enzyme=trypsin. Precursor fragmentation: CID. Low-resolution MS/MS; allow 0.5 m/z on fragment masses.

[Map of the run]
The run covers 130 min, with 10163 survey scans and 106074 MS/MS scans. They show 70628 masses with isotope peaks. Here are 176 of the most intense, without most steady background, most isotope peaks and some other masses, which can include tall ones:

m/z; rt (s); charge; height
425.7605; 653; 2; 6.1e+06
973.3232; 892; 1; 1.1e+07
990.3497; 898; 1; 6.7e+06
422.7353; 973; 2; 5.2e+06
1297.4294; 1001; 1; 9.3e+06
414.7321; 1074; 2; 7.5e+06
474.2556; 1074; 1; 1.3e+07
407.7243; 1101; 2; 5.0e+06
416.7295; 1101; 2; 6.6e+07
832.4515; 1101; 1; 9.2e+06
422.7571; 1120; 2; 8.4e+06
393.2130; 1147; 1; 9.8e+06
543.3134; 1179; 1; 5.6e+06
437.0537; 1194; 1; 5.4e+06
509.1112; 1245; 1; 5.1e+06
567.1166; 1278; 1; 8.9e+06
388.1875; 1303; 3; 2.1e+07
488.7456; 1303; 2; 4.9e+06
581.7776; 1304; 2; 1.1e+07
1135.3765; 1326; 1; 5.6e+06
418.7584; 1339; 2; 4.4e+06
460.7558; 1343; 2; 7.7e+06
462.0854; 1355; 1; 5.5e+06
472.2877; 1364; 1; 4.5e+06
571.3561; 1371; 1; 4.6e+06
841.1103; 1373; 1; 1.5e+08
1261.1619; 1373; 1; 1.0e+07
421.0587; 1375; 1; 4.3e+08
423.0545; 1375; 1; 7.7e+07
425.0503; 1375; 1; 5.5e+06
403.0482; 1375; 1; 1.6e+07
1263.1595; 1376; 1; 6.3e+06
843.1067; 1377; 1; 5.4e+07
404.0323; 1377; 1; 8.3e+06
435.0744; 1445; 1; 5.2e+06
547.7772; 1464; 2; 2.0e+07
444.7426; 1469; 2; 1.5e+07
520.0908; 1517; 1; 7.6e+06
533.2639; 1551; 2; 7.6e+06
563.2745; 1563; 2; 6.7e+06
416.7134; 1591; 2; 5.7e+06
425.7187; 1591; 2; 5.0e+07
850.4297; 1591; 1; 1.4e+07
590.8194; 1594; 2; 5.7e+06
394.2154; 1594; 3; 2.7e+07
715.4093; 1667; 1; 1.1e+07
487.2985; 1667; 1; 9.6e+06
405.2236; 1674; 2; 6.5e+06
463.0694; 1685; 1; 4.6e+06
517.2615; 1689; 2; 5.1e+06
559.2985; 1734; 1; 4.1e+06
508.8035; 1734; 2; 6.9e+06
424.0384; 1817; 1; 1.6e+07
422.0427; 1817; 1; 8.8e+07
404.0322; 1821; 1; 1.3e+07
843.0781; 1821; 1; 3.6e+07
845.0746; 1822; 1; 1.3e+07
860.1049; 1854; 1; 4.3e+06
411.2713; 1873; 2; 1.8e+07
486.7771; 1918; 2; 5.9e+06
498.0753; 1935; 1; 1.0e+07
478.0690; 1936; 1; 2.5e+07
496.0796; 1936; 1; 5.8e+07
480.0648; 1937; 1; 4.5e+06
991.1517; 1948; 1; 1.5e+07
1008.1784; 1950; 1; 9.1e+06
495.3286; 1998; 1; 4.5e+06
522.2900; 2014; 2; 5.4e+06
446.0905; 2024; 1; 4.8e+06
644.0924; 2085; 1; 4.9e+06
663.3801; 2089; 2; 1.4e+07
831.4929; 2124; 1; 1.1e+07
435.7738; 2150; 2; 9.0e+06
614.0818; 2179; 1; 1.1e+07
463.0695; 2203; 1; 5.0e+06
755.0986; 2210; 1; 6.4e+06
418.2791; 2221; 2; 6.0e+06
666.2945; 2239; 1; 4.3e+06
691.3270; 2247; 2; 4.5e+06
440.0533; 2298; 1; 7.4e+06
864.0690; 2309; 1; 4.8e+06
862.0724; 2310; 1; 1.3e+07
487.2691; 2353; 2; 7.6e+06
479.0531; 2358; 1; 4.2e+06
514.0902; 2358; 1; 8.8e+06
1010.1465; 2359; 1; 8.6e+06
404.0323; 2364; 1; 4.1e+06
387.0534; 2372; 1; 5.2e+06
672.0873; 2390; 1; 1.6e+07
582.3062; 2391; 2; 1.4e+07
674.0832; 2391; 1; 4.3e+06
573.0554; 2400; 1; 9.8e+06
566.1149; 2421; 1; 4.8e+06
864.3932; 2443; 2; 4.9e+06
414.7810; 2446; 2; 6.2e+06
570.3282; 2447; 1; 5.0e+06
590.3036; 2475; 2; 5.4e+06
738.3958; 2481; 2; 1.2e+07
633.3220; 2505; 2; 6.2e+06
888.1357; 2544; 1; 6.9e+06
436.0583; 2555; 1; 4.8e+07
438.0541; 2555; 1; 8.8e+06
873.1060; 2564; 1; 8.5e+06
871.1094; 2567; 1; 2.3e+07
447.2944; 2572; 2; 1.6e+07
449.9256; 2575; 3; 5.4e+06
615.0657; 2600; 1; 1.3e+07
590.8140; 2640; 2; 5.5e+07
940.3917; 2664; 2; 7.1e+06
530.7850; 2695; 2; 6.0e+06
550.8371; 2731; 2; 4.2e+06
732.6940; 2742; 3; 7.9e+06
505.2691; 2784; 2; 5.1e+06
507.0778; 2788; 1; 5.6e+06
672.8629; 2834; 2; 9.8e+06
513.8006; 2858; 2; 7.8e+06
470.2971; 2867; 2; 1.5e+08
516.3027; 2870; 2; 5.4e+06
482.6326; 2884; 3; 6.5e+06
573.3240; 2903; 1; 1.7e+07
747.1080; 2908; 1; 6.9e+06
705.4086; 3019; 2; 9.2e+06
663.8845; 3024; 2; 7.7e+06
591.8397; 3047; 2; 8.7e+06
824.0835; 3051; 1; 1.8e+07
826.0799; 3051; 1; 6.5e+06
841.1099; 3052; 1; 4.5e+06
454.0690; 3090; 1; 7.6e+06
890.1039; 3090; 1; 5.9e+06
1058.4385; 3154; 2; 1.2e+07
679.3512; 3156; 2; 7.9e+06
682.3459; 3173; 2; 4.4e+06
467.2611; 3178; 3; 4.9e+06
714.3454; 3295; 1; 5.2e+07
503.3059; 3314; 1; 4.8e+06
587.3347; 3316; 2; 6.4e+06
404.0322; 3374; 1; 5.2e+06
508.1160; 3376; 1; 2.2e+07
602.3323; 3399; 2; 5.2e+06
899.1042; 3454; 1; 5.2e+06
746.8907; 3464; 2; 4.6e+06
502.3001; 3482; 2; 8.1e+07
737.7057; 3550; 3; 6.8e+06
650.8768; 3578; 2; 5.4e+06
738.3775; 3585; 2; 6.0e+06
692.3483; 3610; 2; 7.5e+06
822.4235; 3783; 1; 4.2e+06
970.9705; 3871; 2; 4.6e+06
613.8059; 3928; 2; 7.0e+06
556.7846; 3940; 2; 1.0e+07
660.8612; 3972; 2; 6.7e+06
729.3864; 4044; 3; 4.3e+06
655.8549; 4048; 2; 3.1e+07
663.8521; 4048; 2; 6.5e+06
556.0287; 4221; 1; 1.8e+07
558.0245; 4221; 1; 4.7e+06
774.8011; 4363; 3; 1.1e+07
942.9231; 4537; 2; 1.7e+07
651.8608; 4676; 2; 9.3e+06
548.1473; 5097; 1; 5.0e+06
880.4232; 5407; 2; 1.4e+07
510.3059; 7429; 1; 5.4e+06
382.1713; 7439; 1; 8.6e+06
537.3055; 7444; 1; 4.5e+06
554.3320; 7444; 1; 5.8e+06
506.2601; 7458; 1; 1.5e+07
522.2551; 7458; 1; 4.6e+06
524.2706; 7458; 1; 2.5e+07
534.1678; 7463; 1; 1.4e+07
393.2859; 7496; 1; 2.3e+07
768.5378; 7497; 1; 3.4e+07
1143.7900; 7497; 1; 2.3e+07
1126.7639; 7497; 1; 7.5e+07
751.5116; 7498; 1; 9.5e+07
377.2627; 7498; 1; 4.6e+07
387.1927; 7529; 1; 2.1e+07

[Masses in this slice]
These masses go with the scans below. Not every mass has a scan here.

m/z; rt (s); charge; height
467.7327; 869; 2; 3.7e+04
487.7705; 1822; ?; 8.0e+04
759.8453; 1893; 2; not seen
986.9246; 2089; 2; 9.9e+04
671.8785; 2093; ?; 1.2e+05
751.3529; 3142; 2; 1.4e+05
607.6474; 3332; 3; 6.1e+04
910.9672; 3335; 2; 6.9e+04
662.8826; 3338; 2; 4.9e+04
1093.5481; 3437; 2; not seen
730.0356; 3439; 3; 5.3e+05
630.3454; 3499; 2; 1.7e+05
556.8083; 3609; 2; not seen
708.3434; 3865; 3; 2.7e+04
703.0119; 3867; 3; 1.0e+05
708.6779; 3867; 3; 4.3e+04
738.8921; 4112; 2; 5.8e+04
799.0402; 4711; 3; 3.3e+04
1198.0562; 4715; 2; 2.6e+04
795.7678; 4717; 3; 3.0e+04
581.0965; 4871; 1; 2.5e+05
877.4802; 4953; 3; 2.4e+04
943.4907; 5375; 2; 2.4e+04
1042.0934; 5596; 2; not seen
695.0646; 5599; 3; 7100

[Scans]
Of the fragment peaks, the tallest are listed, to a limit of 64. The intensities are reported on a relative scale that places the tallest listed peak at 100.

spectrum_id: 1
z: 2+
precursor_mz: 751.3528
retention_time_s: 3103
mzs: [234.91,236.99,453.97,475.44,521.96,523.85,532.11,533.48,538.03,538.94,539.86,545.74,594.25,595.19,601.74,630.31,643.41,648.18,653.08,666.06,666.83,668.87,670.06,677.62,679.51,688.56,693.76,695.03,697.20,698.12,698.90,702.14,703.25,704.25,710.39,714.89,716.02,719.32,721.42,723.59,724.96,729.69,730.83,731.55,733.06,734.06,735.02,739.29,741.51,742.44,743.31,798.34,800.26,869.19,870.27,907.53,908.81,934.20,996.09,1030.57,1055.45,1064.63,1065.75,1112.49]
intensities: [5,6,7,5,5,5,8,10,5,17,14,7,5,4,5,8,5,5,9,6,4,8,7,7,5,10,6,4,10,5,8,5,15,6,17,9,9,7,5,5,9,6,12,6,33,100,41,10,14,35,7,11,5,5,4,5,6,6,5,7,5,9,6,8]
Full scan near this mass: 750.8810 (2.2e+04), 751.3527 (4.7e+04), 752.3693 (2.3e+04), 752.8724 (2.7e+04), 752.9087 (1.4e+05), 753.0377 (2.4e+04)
Fragment ions: none made
Rank 1: no peptide assigned

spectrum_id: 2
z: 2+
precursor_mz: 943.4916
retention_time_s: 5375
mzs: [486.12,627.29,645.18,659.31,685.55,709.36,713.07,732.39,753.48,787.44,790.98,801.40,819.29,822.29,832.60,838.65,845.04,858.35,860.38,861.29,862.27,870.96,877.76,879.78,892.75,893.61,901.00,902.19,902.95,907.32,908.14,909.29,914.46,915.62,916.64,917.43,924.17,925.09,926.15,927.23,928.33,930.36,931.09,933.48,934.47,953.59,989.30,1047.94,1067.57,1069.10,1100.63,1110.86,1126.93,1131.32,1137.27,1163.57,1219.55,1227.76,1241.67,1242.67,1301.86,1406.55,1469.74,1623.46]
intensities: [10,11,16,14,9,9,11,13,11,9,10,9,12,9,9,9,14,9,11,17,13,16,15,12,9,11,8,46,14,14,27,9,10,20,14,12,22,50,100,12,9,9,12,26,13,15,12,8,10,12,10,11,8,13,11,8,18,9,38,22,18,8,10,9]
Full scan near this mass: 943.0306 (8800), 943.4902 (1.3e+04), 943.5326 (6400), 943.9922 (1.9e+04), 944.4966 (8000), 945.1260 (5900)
Fragment ions: y9 953.59, y10 +N 1067.57, y12 +SS 1241.67, y14 +EV 1469.74, b7 732.39, b8 +S 819.29, b9 +N 933.48, b6-H2O 627.29, b8-H2O 801.40, y12 M+1 1242.67
Rank 1: SEISEVSSNPQGLLLEAL, probability 75%

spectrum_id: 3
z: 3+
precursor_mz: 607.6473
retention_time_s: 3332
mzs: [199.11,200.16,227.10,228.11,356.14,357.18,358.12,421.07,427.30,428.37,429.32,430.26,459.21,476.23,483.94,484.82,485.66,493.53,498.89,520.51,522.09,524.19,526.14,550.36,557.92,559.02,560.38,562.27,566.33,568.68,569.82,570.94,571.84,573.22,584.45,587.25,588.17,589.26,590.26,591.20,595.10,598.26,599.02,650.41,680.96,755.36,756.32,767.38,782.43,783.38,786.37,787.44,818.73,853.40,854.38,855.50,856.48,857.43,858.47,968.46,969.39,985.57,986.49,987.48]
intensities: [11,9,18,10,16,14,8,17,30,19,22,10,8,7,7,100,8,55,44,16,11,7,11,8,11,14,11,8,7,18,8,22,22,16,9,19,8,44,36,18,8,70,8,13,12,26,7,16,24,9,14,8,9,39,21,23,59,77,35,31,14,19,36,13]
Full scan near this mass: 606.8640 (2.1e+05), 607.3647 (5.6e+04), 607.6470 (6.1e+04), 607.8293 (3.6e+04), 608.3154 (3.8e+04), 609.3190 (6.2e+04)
Fragment ions: y4 522.09, y8 968.46, y8++ 484.82, y9++ +A 520.51, y11++ +GA 584.45, y15++ 755.36, b10 782.43, b11 +A 853.40, b11++ 427.30, b14++ +PDA 568.68, b15++ +Y 650.41, b17++ +YA 767.38, b7-NH3 566.33, b13-H2O++ 524.19, b9++ or a5 356.14, b10 M+1 783.38, b11 M+1 854.38, y8 M+1 969.39
Rank 1: AIGAAQAAGAAPDAYYALR, probability 90%

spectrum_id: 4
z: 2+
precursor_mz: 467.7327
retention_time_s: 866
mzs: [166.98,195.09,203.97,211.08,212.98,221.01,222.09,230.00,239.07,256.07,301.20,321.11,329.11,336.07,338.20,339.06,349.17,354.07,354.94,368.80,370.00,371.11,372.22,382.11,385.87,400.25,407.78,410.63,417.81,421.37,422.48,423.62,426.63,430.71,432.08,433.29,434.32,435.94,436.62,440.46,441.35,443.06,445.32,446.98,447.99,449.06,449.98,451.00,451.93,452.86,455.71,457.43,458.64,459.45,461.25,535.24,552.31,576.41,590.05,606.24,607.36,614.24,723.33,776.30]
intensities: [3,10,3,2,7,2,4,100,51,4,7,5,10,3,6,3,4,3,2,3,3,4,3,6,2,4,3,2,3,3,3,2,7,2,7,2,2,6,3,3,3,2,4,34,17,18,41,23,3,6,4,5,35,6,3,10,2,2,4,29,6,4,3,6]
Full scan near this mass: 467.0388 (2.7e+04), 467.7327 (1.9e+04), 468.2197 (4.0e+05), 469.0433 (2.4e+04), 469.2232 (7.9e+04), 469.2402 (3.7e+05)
Fragment ions: y3 +SSR 349.17, y5 +AD 535.24, y6 +A 606.24, y8 +GI 776.30, b4 329.11, b5 +A 400.25, b5-H2O 382.11, a4 301.20, precursor-H2O++ 458.64, y6 M+1 607.36
Rank 1: SAGIAADSSR, probability 35%

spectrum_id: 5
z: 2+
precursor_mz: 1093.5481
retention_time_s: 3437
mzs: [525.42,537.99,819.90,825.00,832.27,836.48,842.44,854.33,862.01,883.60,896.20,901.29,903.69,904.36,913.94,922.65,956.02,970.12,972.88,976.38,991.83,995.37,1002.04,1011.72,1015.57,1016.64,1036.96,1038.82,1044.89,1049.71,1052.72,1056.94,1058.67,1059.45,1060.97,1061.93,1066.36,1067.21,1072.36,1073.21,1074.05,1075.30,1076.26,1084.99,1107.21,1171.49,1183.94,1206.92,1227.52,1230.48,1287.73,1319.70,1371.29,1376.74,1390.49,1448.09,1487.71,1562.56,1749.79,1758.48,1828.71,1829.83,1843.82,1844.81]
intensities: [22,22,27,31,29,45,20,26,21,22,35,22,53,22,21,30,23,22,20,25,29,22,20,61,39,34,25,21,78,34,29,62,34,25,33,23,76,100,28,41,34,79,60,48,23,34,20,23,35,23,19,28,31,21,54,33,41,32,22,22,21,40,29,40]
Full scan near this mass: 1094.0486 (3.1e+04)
Fragment ions: y10 1319.70, y12 +DK 1562.56, y15 +PAL 1843.82, y15++ 922.65, y17++ +SV 1015.57, b16 1828.71, y15 M+1 1844.81
Rank 1: GVSVPALDKDQQWEFQPNK, probability 90%

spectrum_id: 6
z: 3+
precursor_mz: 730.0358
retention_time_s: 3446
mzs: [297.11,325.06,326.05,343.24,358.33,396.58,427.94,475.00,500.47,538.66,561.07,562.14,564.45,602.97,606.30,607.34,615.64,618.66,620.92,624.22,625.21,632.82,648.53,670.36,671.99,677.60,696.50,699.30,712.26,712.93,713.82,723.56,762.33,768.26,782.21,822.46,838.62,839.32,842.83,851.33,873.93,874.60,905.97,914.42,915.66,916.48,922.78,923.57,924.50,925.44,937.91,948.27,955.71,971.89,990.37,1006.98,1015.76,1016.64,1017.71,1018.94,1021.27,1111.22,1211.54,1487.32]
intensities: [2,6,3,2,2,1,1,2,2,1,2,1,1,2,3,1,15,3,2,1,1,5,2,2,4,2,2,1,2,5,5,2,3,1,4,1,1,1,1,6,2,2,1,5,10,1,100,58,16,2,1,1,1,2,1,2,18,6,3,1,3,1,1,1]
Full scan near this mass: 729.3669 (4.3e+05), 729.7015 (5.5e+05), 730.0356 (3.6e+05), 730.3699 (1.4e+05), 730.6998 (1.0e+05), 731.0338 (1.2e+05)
Fragment ions: y3 +PNK 358.33, y6 +EFQ 762.33, y9++ +QQW 602.97, y12++ +DKD 782.21, y14++ +AL 873.93, y15++ +P 922.78, y15+++ 615.64, y16++ +V 971.89, y17++ +S 1015.76, y17+++ 677.60, b4 343.24, b13++ 712.93, b15++ +EF 851.33, b7-H2O 606.30, b7-H2O M+1 607.34
Rank 1: GVSVPALDKDQQWEFQPNK as its M+2 isotope, probability 99%

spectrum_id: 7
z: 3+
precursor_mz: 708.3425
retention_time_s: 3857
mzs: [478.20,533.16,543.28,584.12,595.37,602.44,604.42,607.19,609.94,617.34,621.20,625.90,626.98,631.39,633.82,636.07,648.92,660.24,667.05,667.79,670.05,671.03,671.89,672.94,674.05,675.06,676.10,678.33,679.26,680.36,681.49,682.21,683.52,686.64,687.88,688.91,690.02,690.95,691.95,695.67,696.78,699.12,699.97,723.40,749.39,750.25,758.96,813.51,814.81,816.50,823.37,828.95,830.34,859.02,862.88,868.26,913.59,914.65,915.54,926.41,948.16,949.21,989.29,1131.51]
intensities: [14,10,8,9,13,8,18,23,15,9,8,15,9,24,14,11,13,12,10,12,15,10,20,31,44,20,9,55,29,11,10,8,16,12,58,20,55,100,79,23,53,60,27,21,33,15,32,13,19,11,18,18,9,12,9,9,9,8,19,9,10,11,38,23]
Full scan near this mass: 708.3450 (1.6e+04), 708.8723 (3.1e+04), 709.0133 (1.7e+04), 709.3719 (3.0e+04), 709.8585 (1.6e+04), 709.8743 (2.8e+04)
Fragment ions: y4 478.20, y5 +E 607.19, y6 +A 678.33, y7 +A 749.39, b11++ 631.39, b12++ +L 687.88, b13++ +A 723.40, b14++ +A 758.96, b15++ +E 823.37, b16++ +A 859.02, b17++ +L 915.54, b18++ +M(ox) 989.29, y12++ or y6-H2O 660.24, y6 M+1 679.26, y7 M+1 750.25
Rank 1: NKEEESSELQSLAAEALM(ox)K, probability 99%

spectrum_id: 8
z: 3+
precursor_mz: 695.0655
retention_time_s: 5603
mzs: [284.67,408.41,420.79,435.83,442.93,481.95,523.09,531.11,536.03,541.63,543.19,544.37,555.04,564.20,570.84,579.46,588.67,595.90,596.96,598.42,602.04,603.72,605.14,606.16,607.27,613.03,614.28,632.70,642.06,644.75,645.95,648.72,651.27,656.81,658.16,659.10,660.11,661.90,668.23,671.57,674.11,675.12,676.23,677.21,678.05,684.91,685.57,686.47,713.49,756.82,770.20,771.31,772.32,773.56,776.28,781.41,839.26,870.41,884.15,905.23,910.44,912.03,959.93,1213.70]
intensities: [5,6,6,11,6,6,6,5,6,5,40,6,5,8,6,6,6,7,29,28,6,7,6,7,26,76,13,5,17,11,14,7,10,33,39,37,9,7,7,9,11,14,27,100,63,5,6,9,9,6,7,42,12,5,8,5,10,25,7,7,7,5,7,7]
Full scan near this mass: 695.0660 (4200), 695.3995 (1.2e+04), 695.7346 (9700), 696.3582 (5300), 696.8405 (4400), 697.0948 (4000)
Fragment ions: y5 543.19, y8 +VDL 870.41, y8++ 435.83, y13++ 713.49, y17++ 912.03, b6 658.16, b11 1213.70, b11++ 607.27, b11-H2O++ 598.42, y12++ or b12++ 656.81, y7 or b7 771.31, y5 M+1 544.37
Rank 1: IFSPNVIDITLVDLPGITR, probability 90%

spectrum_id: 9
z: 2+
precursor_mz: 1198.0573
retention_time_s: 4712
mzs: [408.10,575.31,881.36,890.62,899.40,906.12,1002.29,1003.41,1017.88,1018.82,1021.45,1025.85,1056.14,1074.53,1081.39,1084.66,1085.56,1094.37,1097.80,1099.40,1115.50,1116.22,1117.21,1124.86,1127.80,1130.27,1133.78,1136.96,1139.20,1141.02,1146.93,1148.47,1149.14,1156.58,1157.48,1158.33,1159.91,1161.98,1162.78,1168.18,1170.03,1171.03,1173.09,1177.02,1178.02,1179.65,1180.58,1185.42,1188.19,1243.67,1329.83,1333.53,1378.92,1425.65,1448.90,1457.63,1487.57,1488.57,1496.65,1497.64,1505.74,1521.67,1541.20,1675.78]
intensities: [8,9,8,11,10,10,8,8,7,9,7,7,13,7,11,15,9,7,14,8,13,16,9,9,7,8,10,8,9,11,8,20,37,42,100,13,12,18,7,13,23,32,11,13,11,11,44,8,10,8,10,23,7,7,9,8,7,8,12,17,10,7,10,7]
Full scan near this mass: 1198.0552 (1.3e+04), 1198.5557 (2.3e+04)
Fragment ions: y5 575.31, y8 +DEA 890.62, y12 1333.53, y13 +Y 1496.65, y20++ 1056.14, y21++ +G 1084.66, y22++ +L 1141.02, b10 899.40, b15 1505.74, b10-H2O 881.36, b12-H2O 1115.50, b13-H2O 1243.67, b15-H2O 1487.57, b15-NH3 1488.57
Rank 1: NLGASGEGNVYAQMIDEAEGLEK, probability 90%

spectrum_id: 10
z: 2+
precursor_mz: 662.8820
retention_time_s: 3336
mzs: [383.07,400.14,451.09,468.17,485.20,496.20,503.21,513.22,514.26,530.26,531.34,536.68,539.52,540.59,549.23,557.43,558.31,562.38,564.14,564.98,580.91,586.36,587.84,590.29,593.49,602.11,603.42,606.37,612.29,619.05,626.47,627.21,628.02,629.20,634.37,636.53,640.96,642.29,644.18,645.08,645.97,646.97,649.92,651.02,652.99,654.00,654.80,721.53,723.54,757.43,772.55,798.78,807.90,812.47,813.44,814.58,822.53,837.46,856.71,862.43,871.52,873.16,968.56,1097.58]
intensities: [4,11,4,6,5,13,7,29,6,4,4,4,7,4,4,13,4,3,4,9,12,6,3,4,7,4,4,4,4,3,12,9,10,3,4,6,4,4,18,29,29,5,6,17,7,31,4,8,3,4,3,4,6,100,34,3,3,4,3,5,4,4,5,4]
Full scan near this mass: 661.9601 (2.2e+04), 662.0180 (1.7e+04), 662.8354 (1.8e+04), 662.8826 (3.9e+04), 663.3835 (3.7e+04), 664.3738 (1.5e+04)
Fragment ions: y4 503.21, y7 +PLV 812.47, y9 +GV 968.56, y10 +E 1097.58, b5 513.22, b8 +PLV 822.53, b5-NH3 496.20, precursor-H2O++ 654.00, b5 M+1 514.26, y7 M+1 813.44
Rank 1: INEGVPLVNLTR, probability 98%

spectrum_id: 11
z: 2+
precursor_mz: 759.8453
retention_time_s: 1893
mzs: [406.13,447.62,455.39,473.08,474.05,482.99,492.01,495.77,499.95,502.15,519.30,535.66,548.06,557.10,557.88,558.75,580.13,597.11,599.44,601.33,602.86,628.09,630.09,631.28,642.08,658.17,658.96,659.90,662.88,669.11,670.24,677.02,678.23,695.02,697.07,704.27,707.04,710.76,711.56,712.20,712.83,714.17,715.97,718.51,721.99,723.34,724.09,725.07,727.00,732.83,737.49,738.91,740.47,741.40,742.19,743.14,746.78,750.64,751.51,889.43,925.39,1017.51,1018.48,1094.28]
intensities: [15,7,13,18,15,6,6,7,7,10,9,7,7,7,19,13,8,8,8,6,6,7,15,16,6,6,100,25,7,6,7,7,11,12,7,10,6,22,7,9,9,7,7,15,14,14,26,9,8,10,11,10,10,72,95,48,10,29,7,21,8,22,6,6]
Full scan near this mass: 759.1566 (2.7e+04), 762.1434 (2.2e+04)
Fragment ions: y4 406.13, y5 +I 519.30, y7 +NA 704.27, y9 +NA 889.43, y10 +Q 1017.51, y13++ +PAM 658.96, b5 502.15, b6 +Q 630.09, precursor-H2O++ 750.64, y10 M+1 1018.48
Rank 1: SDPAMQNANAIDGSK, probability 99%

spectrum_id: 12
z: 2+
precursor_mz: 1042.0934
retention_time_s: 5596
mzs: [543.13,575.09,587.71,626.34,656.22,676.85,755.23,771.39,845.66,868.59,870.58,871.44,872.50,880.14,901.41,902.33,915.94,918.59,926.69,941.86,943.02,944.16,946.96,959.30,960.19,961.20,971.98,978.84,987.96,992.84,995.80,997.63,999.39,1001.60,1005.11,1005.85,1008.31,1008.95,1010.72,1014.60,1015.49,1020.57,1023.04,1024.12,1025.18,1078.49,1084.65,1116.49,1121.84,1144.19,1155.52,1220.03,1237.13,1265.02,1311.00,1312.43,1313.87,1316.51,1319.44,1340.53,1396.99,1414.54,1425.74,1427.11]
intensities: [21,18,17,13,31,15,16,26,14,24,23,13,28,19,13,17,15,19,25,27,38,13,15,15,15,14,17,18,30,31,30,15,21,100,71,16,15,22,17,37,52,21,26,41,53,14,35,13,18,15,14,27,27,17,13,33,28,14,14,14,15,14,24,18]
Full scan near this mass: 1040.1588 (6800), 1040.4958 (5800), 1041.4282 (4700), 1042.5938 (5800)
Fragment ions: y5 543.13, y6 +L 656.22, y8 +VD 870.58, y10 +TL 1084.65, y13 +IDI 1425.74, b9 999.39, y7 or b7 771.39, y16++ or b8-H2O 868.59, y12 or b12 1312.43, y8 M+1 871.44
Rank 1: IFSPNVIDITLVDLPGITR, probability 90%

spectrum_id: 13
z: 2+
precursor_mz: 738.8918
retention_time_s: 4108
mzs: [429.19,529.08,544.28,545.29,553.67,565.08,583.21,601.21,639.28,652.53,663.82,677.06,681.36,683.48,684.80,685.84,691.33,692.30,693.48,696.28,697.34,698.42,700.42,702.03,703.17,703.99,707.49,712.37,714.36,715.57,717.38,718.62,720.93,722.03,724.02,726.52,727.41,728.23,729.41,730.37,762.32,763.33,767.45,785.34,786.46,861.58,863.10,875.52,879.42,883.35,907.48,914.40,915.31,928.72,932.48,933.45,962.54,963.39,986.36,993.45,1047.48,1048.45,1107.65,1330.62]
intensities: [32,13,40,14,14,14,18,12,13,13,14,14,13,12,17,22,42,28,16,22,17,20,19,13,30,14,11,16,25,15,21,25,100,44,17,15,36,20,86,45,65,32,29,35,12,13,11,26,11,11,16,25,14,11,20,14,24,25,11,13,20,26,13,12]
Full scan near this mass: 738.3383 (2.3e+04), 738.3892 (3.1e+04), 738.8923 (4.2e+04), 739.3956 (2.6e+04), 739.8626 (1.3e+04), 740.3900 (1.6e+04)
Fragment ions: y4 429.19, y5 +D 544.28, y6 +F 691.33, y7 +A 762.32, y8 +I 875.52, y9 +S 962.54, y12++ +LDL 652.53, b6 601.21, b7 +I 714.36, b8 +A 785.34, b9 +F 932.48, b10 +D 1047.48, b6-H2O 583.21, b7-H2O 696.28, b8-H2O 767.45, b9-H2O 914.40, precursor-H2O++ 729.41, y5 M+1 545.29, y7 M+1 763.33, b8 M+1 786.46, b9-H2O M+1 915.31, b9 M+1 933.45
Rank 1: TALDLSIAFDPANK as its M+1 isotope, probability 99%

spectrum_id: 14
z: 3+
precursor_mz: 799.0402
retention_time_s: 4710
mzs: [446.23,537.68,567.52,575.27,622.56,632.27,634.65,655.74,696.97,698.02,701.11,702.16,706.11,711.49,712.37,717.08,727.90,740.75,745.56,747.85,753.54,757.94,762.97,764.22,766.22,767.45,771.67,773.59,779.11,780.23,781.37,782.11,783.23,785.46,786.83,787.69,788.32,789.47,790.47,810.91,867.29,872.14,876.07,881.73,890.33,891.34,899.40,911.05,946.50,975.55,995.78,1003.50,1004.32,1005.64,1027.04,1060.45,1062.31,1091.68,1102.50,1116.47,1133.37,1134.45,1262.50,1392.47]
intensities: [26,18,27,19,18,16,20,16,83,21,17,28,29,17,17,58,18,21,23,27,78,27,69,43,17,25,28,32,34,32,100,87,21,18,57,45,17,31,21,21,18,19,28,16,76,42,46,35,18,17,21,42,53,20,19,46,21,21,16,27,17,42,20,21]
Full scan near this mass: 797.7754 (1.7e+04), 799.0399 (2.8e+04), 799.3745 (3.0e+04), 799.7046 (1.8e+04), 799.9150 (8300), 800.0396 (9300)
The same neutral mass as scan 9, at another charge and at about the same time. Recurring here: scan 9's b10, y5 and y8.
Fragment ions: y4 446.23, y5 +E 575.27, y8 +DEA 890.33, y9 +I 1003.50, y10 +M 1134.45, y11 +Q 1262.50, y11++ 632.27, b10 899.40, b11 +Y 1062.31, b12 +A 1133.37, b12++ 567.52, b14 +QM 1392.47, b14++ 696.97, b15++ +I 753.54, b16++ +D 810.91, b18++ +EA 911.05, b19++ +E 975.55, b20++ +G 1004.32, b21++ +L 1060.45, y8 M+1 891.34
Rank 1: NLGASGEGNVYAQMIDEAEGLEK, probability 90%

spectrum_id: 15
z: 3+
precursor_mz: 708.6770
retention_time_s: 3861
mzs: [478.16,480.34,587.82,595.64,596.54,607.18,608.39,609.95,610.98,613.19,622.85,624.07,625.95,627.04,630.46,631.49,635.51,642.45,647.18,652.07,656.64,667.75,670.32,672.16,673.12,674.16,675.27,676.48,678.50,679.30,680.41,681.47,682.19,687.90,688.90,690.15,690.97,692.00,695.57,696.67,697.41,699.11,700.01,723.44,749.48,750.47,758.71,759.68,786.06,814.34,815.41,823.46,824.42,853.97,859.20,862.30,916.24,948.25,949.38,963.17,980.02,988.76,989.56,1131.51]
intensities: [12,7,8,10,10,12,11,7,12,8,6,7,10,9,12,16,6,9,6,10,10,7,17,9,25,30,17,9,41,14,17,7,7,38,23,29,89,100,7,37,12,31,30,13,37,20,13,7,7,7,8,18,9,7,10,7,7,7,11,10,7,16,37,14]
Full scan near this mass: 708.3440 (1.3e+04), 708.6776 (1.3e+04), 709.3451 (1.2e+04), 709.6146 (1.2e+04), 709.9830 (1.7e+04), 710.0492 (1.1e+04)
Fragment ions: y4 478.16, y6 +AE 678.50, y7 +A 749.48, y9 +SL 949.38, b5 630.46, b10++ 587.82, b11++ +S 631.49, b12++ +L 687.90, b13++ +A 723.44, b15++ +AE 823.46, b16++ +A 859.20, b18-H2O++ 980.02, y6 M+1 679.30, y7 M+1 750.47
Rank 1: NKEEESSELQSLAAEALM(ox)K as its M+1 isotope, probability 99%

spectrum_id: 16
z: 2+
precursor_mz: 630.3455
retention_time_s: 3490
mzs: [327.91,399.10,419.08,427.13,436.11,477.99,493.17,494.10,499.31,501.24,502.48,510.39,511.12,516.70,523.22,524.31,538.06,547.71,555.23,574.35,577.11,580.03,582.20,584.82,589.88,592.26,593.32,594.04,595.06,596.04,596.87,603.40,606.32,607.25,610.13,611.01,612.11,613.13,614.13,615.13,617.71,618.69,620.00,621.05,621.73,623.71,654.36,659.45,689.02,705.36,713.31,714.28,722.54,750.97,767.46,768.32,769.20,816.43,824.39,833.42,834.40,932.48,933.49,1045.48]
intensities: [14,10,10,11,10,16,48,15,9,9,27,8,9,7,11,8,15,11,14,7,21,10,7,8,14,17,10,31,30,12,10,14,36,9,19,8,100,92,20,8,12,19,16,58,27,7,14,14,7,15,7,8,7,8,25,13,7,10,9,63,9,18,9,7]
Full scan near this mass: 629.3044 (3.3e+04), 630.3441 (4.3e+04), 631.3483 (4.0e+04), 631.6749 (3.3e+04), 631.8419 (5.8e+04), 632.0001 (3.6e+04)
Fragment ions: y4 436.11, y5 +G 493.17, y6 +L 606.32, y7 +V 705.36, y8 +Q 833.42, y9 +V 932.48, y10 +L 1045.48, b4 427.13, b5 +Q 555.23, b6 +V 654.36, b7 +L 767.46, b8 +G 824.39, y8-NH3 816.43, precursor-H2O++ 621.05, y5 M+1 494.10, y6 M+1 607.25, b7 M+1 768.32, y8 M+1 834.40, y9 M+1 933.49
Rank 1: VDLVQVLGSDSK, probability 99%

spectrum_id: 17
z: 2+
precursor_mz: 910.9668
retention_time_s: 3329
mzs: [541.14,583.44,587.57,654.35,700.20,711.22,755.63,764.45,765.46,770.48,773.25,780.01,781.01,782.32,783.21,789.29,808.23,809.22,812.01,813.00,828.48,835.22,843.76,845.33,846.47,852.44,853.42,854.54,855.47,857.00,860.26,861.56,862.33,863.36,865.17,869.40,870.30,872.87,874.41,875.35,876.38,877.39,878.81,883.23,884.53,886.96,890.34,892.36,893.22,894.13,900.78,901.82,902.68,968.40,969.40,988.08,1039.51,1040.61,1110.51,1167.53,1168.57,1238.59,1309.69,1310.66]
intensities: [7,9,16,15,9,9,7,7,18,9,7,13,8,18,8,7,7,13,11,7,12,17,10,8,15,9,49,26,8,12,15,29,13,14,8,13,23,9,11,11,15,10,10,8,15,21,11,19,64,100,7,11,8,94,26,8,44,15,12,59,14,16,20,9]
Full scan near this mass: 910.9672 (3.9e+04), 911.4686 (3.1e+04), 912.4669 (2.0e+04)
Same neutral mass as scan 3, at another charge and at about the same time. Shared peaks include that scan's b10, b11 and y8.
Fragment ions: y8 968.40, y9 +A 1039.51, y10 +A 1110.51, y11 +G 1167.53, y12 +A 1238.59, y13 +A 1309.69, b7 583.44, b8 +A 654.35, b10 +GA 782.32, b11 +A 853.42, b10-H2O 764.45, b10-NH3 765.46, precursor-H2O++ 901.82, b10 M+1 783.21, b11 M+1 854.54, y8 M+1 969.40, y9 M+1 1040.61, y11 M+1 1168.57, y13 M+1 1310.66
Rank 1: AIGAAQAAGAAPDAYYALR, probability 90%

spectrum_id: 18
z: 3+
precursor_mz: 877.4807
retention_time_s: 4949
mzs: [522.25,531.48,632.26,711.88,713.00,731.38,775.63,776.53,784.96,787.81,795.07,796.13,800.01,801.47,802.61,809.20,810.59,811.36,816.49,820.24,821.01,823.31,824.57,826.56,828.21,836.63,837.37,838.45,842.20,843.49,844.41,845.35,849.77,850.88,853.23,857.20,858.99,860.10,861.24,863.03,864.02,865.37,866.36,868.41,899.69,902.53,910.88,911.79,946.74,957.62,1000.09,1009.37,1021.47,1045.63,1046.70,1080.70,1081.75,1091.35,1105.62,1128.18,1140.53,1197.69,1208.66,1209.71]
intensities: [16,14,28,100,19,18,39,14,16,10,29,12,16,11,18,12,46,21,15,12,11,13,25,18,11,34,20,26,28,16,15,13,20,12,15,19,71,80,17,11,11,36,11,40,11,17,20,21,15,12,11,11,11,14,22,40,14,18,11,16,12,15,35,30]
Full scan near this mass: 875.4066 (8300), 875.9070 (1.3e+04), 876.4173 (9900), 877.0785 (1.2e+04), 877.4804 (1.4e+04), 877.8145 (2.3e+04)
Fragment ions: y5 531.48, y6 +T 632.26, y7 +V 731.38, y12 1140.53, y13 +G 1197.69, y15++ +PQ 711.88, y16++ +Q 775.63, y20++ 946.74, b9 810.59, b12 +AQA 1080.70, b13 +Q 1208.66, b22++ 1000.09, b12 M+1 1081.75, b13 M+1 1209.71
Rank 1: AALAEVLAAAQAQPQGPGAALVTVAEGR, probability 90%

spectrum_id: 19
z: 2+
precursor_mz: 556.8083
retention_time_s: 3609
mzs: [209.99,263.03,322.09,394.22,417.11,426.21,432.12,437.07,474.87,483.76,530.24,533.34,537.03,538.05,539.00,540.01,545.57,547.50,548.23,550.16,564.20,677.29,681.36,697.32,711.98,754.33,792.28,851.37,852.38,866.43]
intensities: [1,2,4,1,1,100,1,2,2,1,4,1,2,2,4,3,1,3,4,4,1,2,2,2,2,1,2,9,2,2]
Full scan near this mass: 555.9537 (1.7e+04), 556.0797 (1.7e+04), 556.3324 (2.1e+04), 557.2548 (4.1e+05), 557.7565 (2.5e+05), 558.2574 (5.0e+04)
Fragment ions: b8 851.37, b8 M+1 852.38
Rank 1: FVTFSVLGSR, probability 90%

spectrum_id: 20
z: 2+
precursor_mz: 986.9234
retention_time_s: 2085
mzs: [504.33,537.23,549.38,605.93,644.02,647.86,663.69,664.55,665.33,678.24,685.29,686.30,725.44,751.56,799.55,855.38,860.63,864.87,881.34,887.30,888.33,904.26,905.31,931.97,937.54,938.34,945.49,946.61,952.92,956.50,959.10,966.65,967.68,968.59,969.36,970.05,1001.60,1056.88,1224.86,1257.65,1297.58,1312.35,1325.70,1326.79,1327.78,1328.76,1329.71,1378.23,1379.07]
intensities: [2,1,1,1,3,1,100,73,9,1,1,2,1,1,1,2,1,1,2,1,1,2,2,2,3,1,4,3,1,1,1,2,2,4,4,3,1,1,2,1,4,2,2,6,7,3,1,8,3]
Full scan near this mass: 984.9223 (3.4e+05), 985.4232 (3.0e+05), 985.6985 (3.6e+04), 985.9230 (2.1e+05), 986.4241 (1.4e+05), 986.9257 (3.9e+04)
Fragment ions: none made
Rank 1: no peptide assigned

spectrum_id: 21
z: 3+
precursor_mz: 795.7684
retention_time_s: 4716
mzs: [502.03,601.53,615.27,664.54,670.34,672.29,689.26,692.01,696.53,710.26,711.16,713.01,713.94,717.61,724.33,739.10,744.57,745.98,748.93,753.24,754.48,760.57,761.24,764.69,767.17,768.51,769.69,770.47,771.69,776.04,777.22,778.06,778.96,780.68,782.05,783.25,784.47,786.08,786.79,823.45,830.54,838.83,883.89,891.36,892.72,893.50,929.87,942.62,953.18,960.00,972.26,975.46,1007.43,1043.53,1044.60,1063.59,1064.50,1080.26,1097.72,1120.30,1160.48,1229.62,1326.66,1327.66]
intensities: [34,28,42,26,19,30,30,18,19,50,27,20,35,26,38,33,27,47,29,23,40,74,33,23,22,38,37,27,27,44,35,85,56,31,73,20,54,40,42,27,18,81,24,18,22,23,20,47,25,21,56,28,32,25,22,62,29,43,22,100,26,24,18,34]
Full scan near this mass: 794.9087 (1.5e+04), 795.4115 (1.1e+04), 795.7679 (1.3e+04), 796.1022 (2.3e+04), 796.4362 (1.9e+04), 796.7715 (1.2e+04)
Fragment ions: y5 601.53, y6 +A 672.29, y9 +NEQ 1043.53, y12++ +GYI 689.26, y13++ +G 717.61, y14++ +E 782.05, y15++ +I 838.83, y18++ +PGL 972.26, y20++ +DT 1080.26, b7 710.26, b8 +I 823.45, b12 1229.62, b12++ 615.27, b18++ 942.62, b19++ +E 1007.43, b20++ +I 1063.59, b21++ +I 1120.30, b15-H2O++ 784.47, b7 M+1 711.16
Rank 1: IIDTPGLIEGGYINEQAVEIIK, probability 99%

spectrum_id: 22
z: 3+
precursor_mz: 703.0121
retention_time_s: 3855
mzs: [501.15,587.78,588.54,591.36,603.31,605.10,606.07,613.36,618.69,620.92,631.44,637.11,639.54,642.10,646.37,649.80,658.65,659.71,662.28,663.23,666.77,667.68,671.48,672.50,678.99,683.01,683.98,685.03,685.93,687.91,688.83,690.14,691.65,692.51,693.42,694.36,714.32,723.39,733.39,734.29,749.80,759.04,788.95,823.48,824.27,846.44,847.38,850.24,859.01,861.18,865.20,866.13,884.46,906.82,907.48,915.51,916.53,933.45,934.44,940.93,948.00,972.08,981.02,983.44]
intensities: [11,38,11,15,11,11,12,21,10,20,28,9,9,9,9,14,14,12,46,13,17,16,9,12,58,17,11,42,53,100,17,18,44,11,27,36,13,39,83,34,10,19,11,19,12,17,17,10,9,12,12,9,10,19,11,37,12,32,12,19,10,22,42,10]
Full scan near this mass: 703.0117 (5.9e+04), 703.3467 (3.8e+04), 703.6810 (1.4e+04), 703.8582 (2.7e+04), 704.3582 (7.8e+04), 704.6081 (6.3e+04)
Relative to scan 7, this peptide measures about 15.99 Da lighter. Shared peaks include that scan's b11++, b12++, b13++, b14++, b15++, b16++ and b17++. Moved by the same mass, divided by the ion's charge: scan 7's b18++ to 981.02, y5 to 591.36, y6 to 662.28, y7 to 733.39.
Fragment ions: y5 591.36, y6 +A 662.28, y7 +A 733.39, y8 +L 846.44, b4 501.15, b11++ 631.44, b12++ +L 687.91, b13++ +A 723.39, b14++ +A 759.04, b15++ +E 823.48, b16++ +A 859.01, b17++ +L 915.51, b18++ +M 981.02, y11++ or b10++ 587.78, y9 or b8 933.45, y6 M+1 663.23, y7 M+1 734.29
Rank 1: NKEEESSELQSLAAEALMK, probability 99%

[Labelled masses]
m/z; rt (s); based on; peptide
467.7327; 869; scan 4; SAGIAADSSR (only a guess)
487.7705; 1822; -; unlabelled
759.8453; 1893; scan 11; SDPAMQNANAIDGSK
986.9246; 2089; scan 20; unlabelled
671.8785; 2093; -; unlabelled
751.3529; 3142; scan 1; unlabelled
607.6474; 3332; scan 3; AIGAAQAAGAAPDAYYALR
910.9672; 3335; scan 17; AIGAAQAAGAAPDAYYALR
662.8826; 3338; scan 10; INEGVPLVNLTR
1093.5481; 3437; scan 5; GVSVPALDKDQQWEFQPNK
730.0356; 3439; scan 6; GVSVPALDKDQQWEFQPNK as its M+2 isotope
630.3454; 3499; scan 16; VDLVQVLGSDSK
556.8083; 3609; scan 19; FVTFSVLGSR
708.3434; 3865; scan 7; NKEEESSELQSLAAEALM(ox)K
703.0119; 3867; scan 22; NKEEESSELQSLAAEALMK
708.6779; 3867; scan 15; NKEEESSELQSLAAEALM(ox)K as its M+1 isotope
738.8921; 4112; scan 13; TALDLSIAFDPANK as its M+1 isotope
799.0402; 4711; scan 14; NLGASGEGNVYAQMIDEAEGLEK
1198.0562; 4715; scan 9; NLGASGEGNVYAQMIDEAEGLEK
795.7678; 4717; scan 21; IIDTPGLIEGGYINEQAVEIIK
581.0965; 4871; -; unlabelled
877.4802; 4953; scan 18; AALAEVLAAAQAQPQGPGAALVTVAEGR
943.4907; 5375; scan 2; SEISEVSSNPQGLLLEAL (uncertain)
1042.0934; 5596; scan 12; IFSPNVIDITLVDLPGITR
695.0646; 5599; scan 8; IFSPNVIDITLVDLPGITR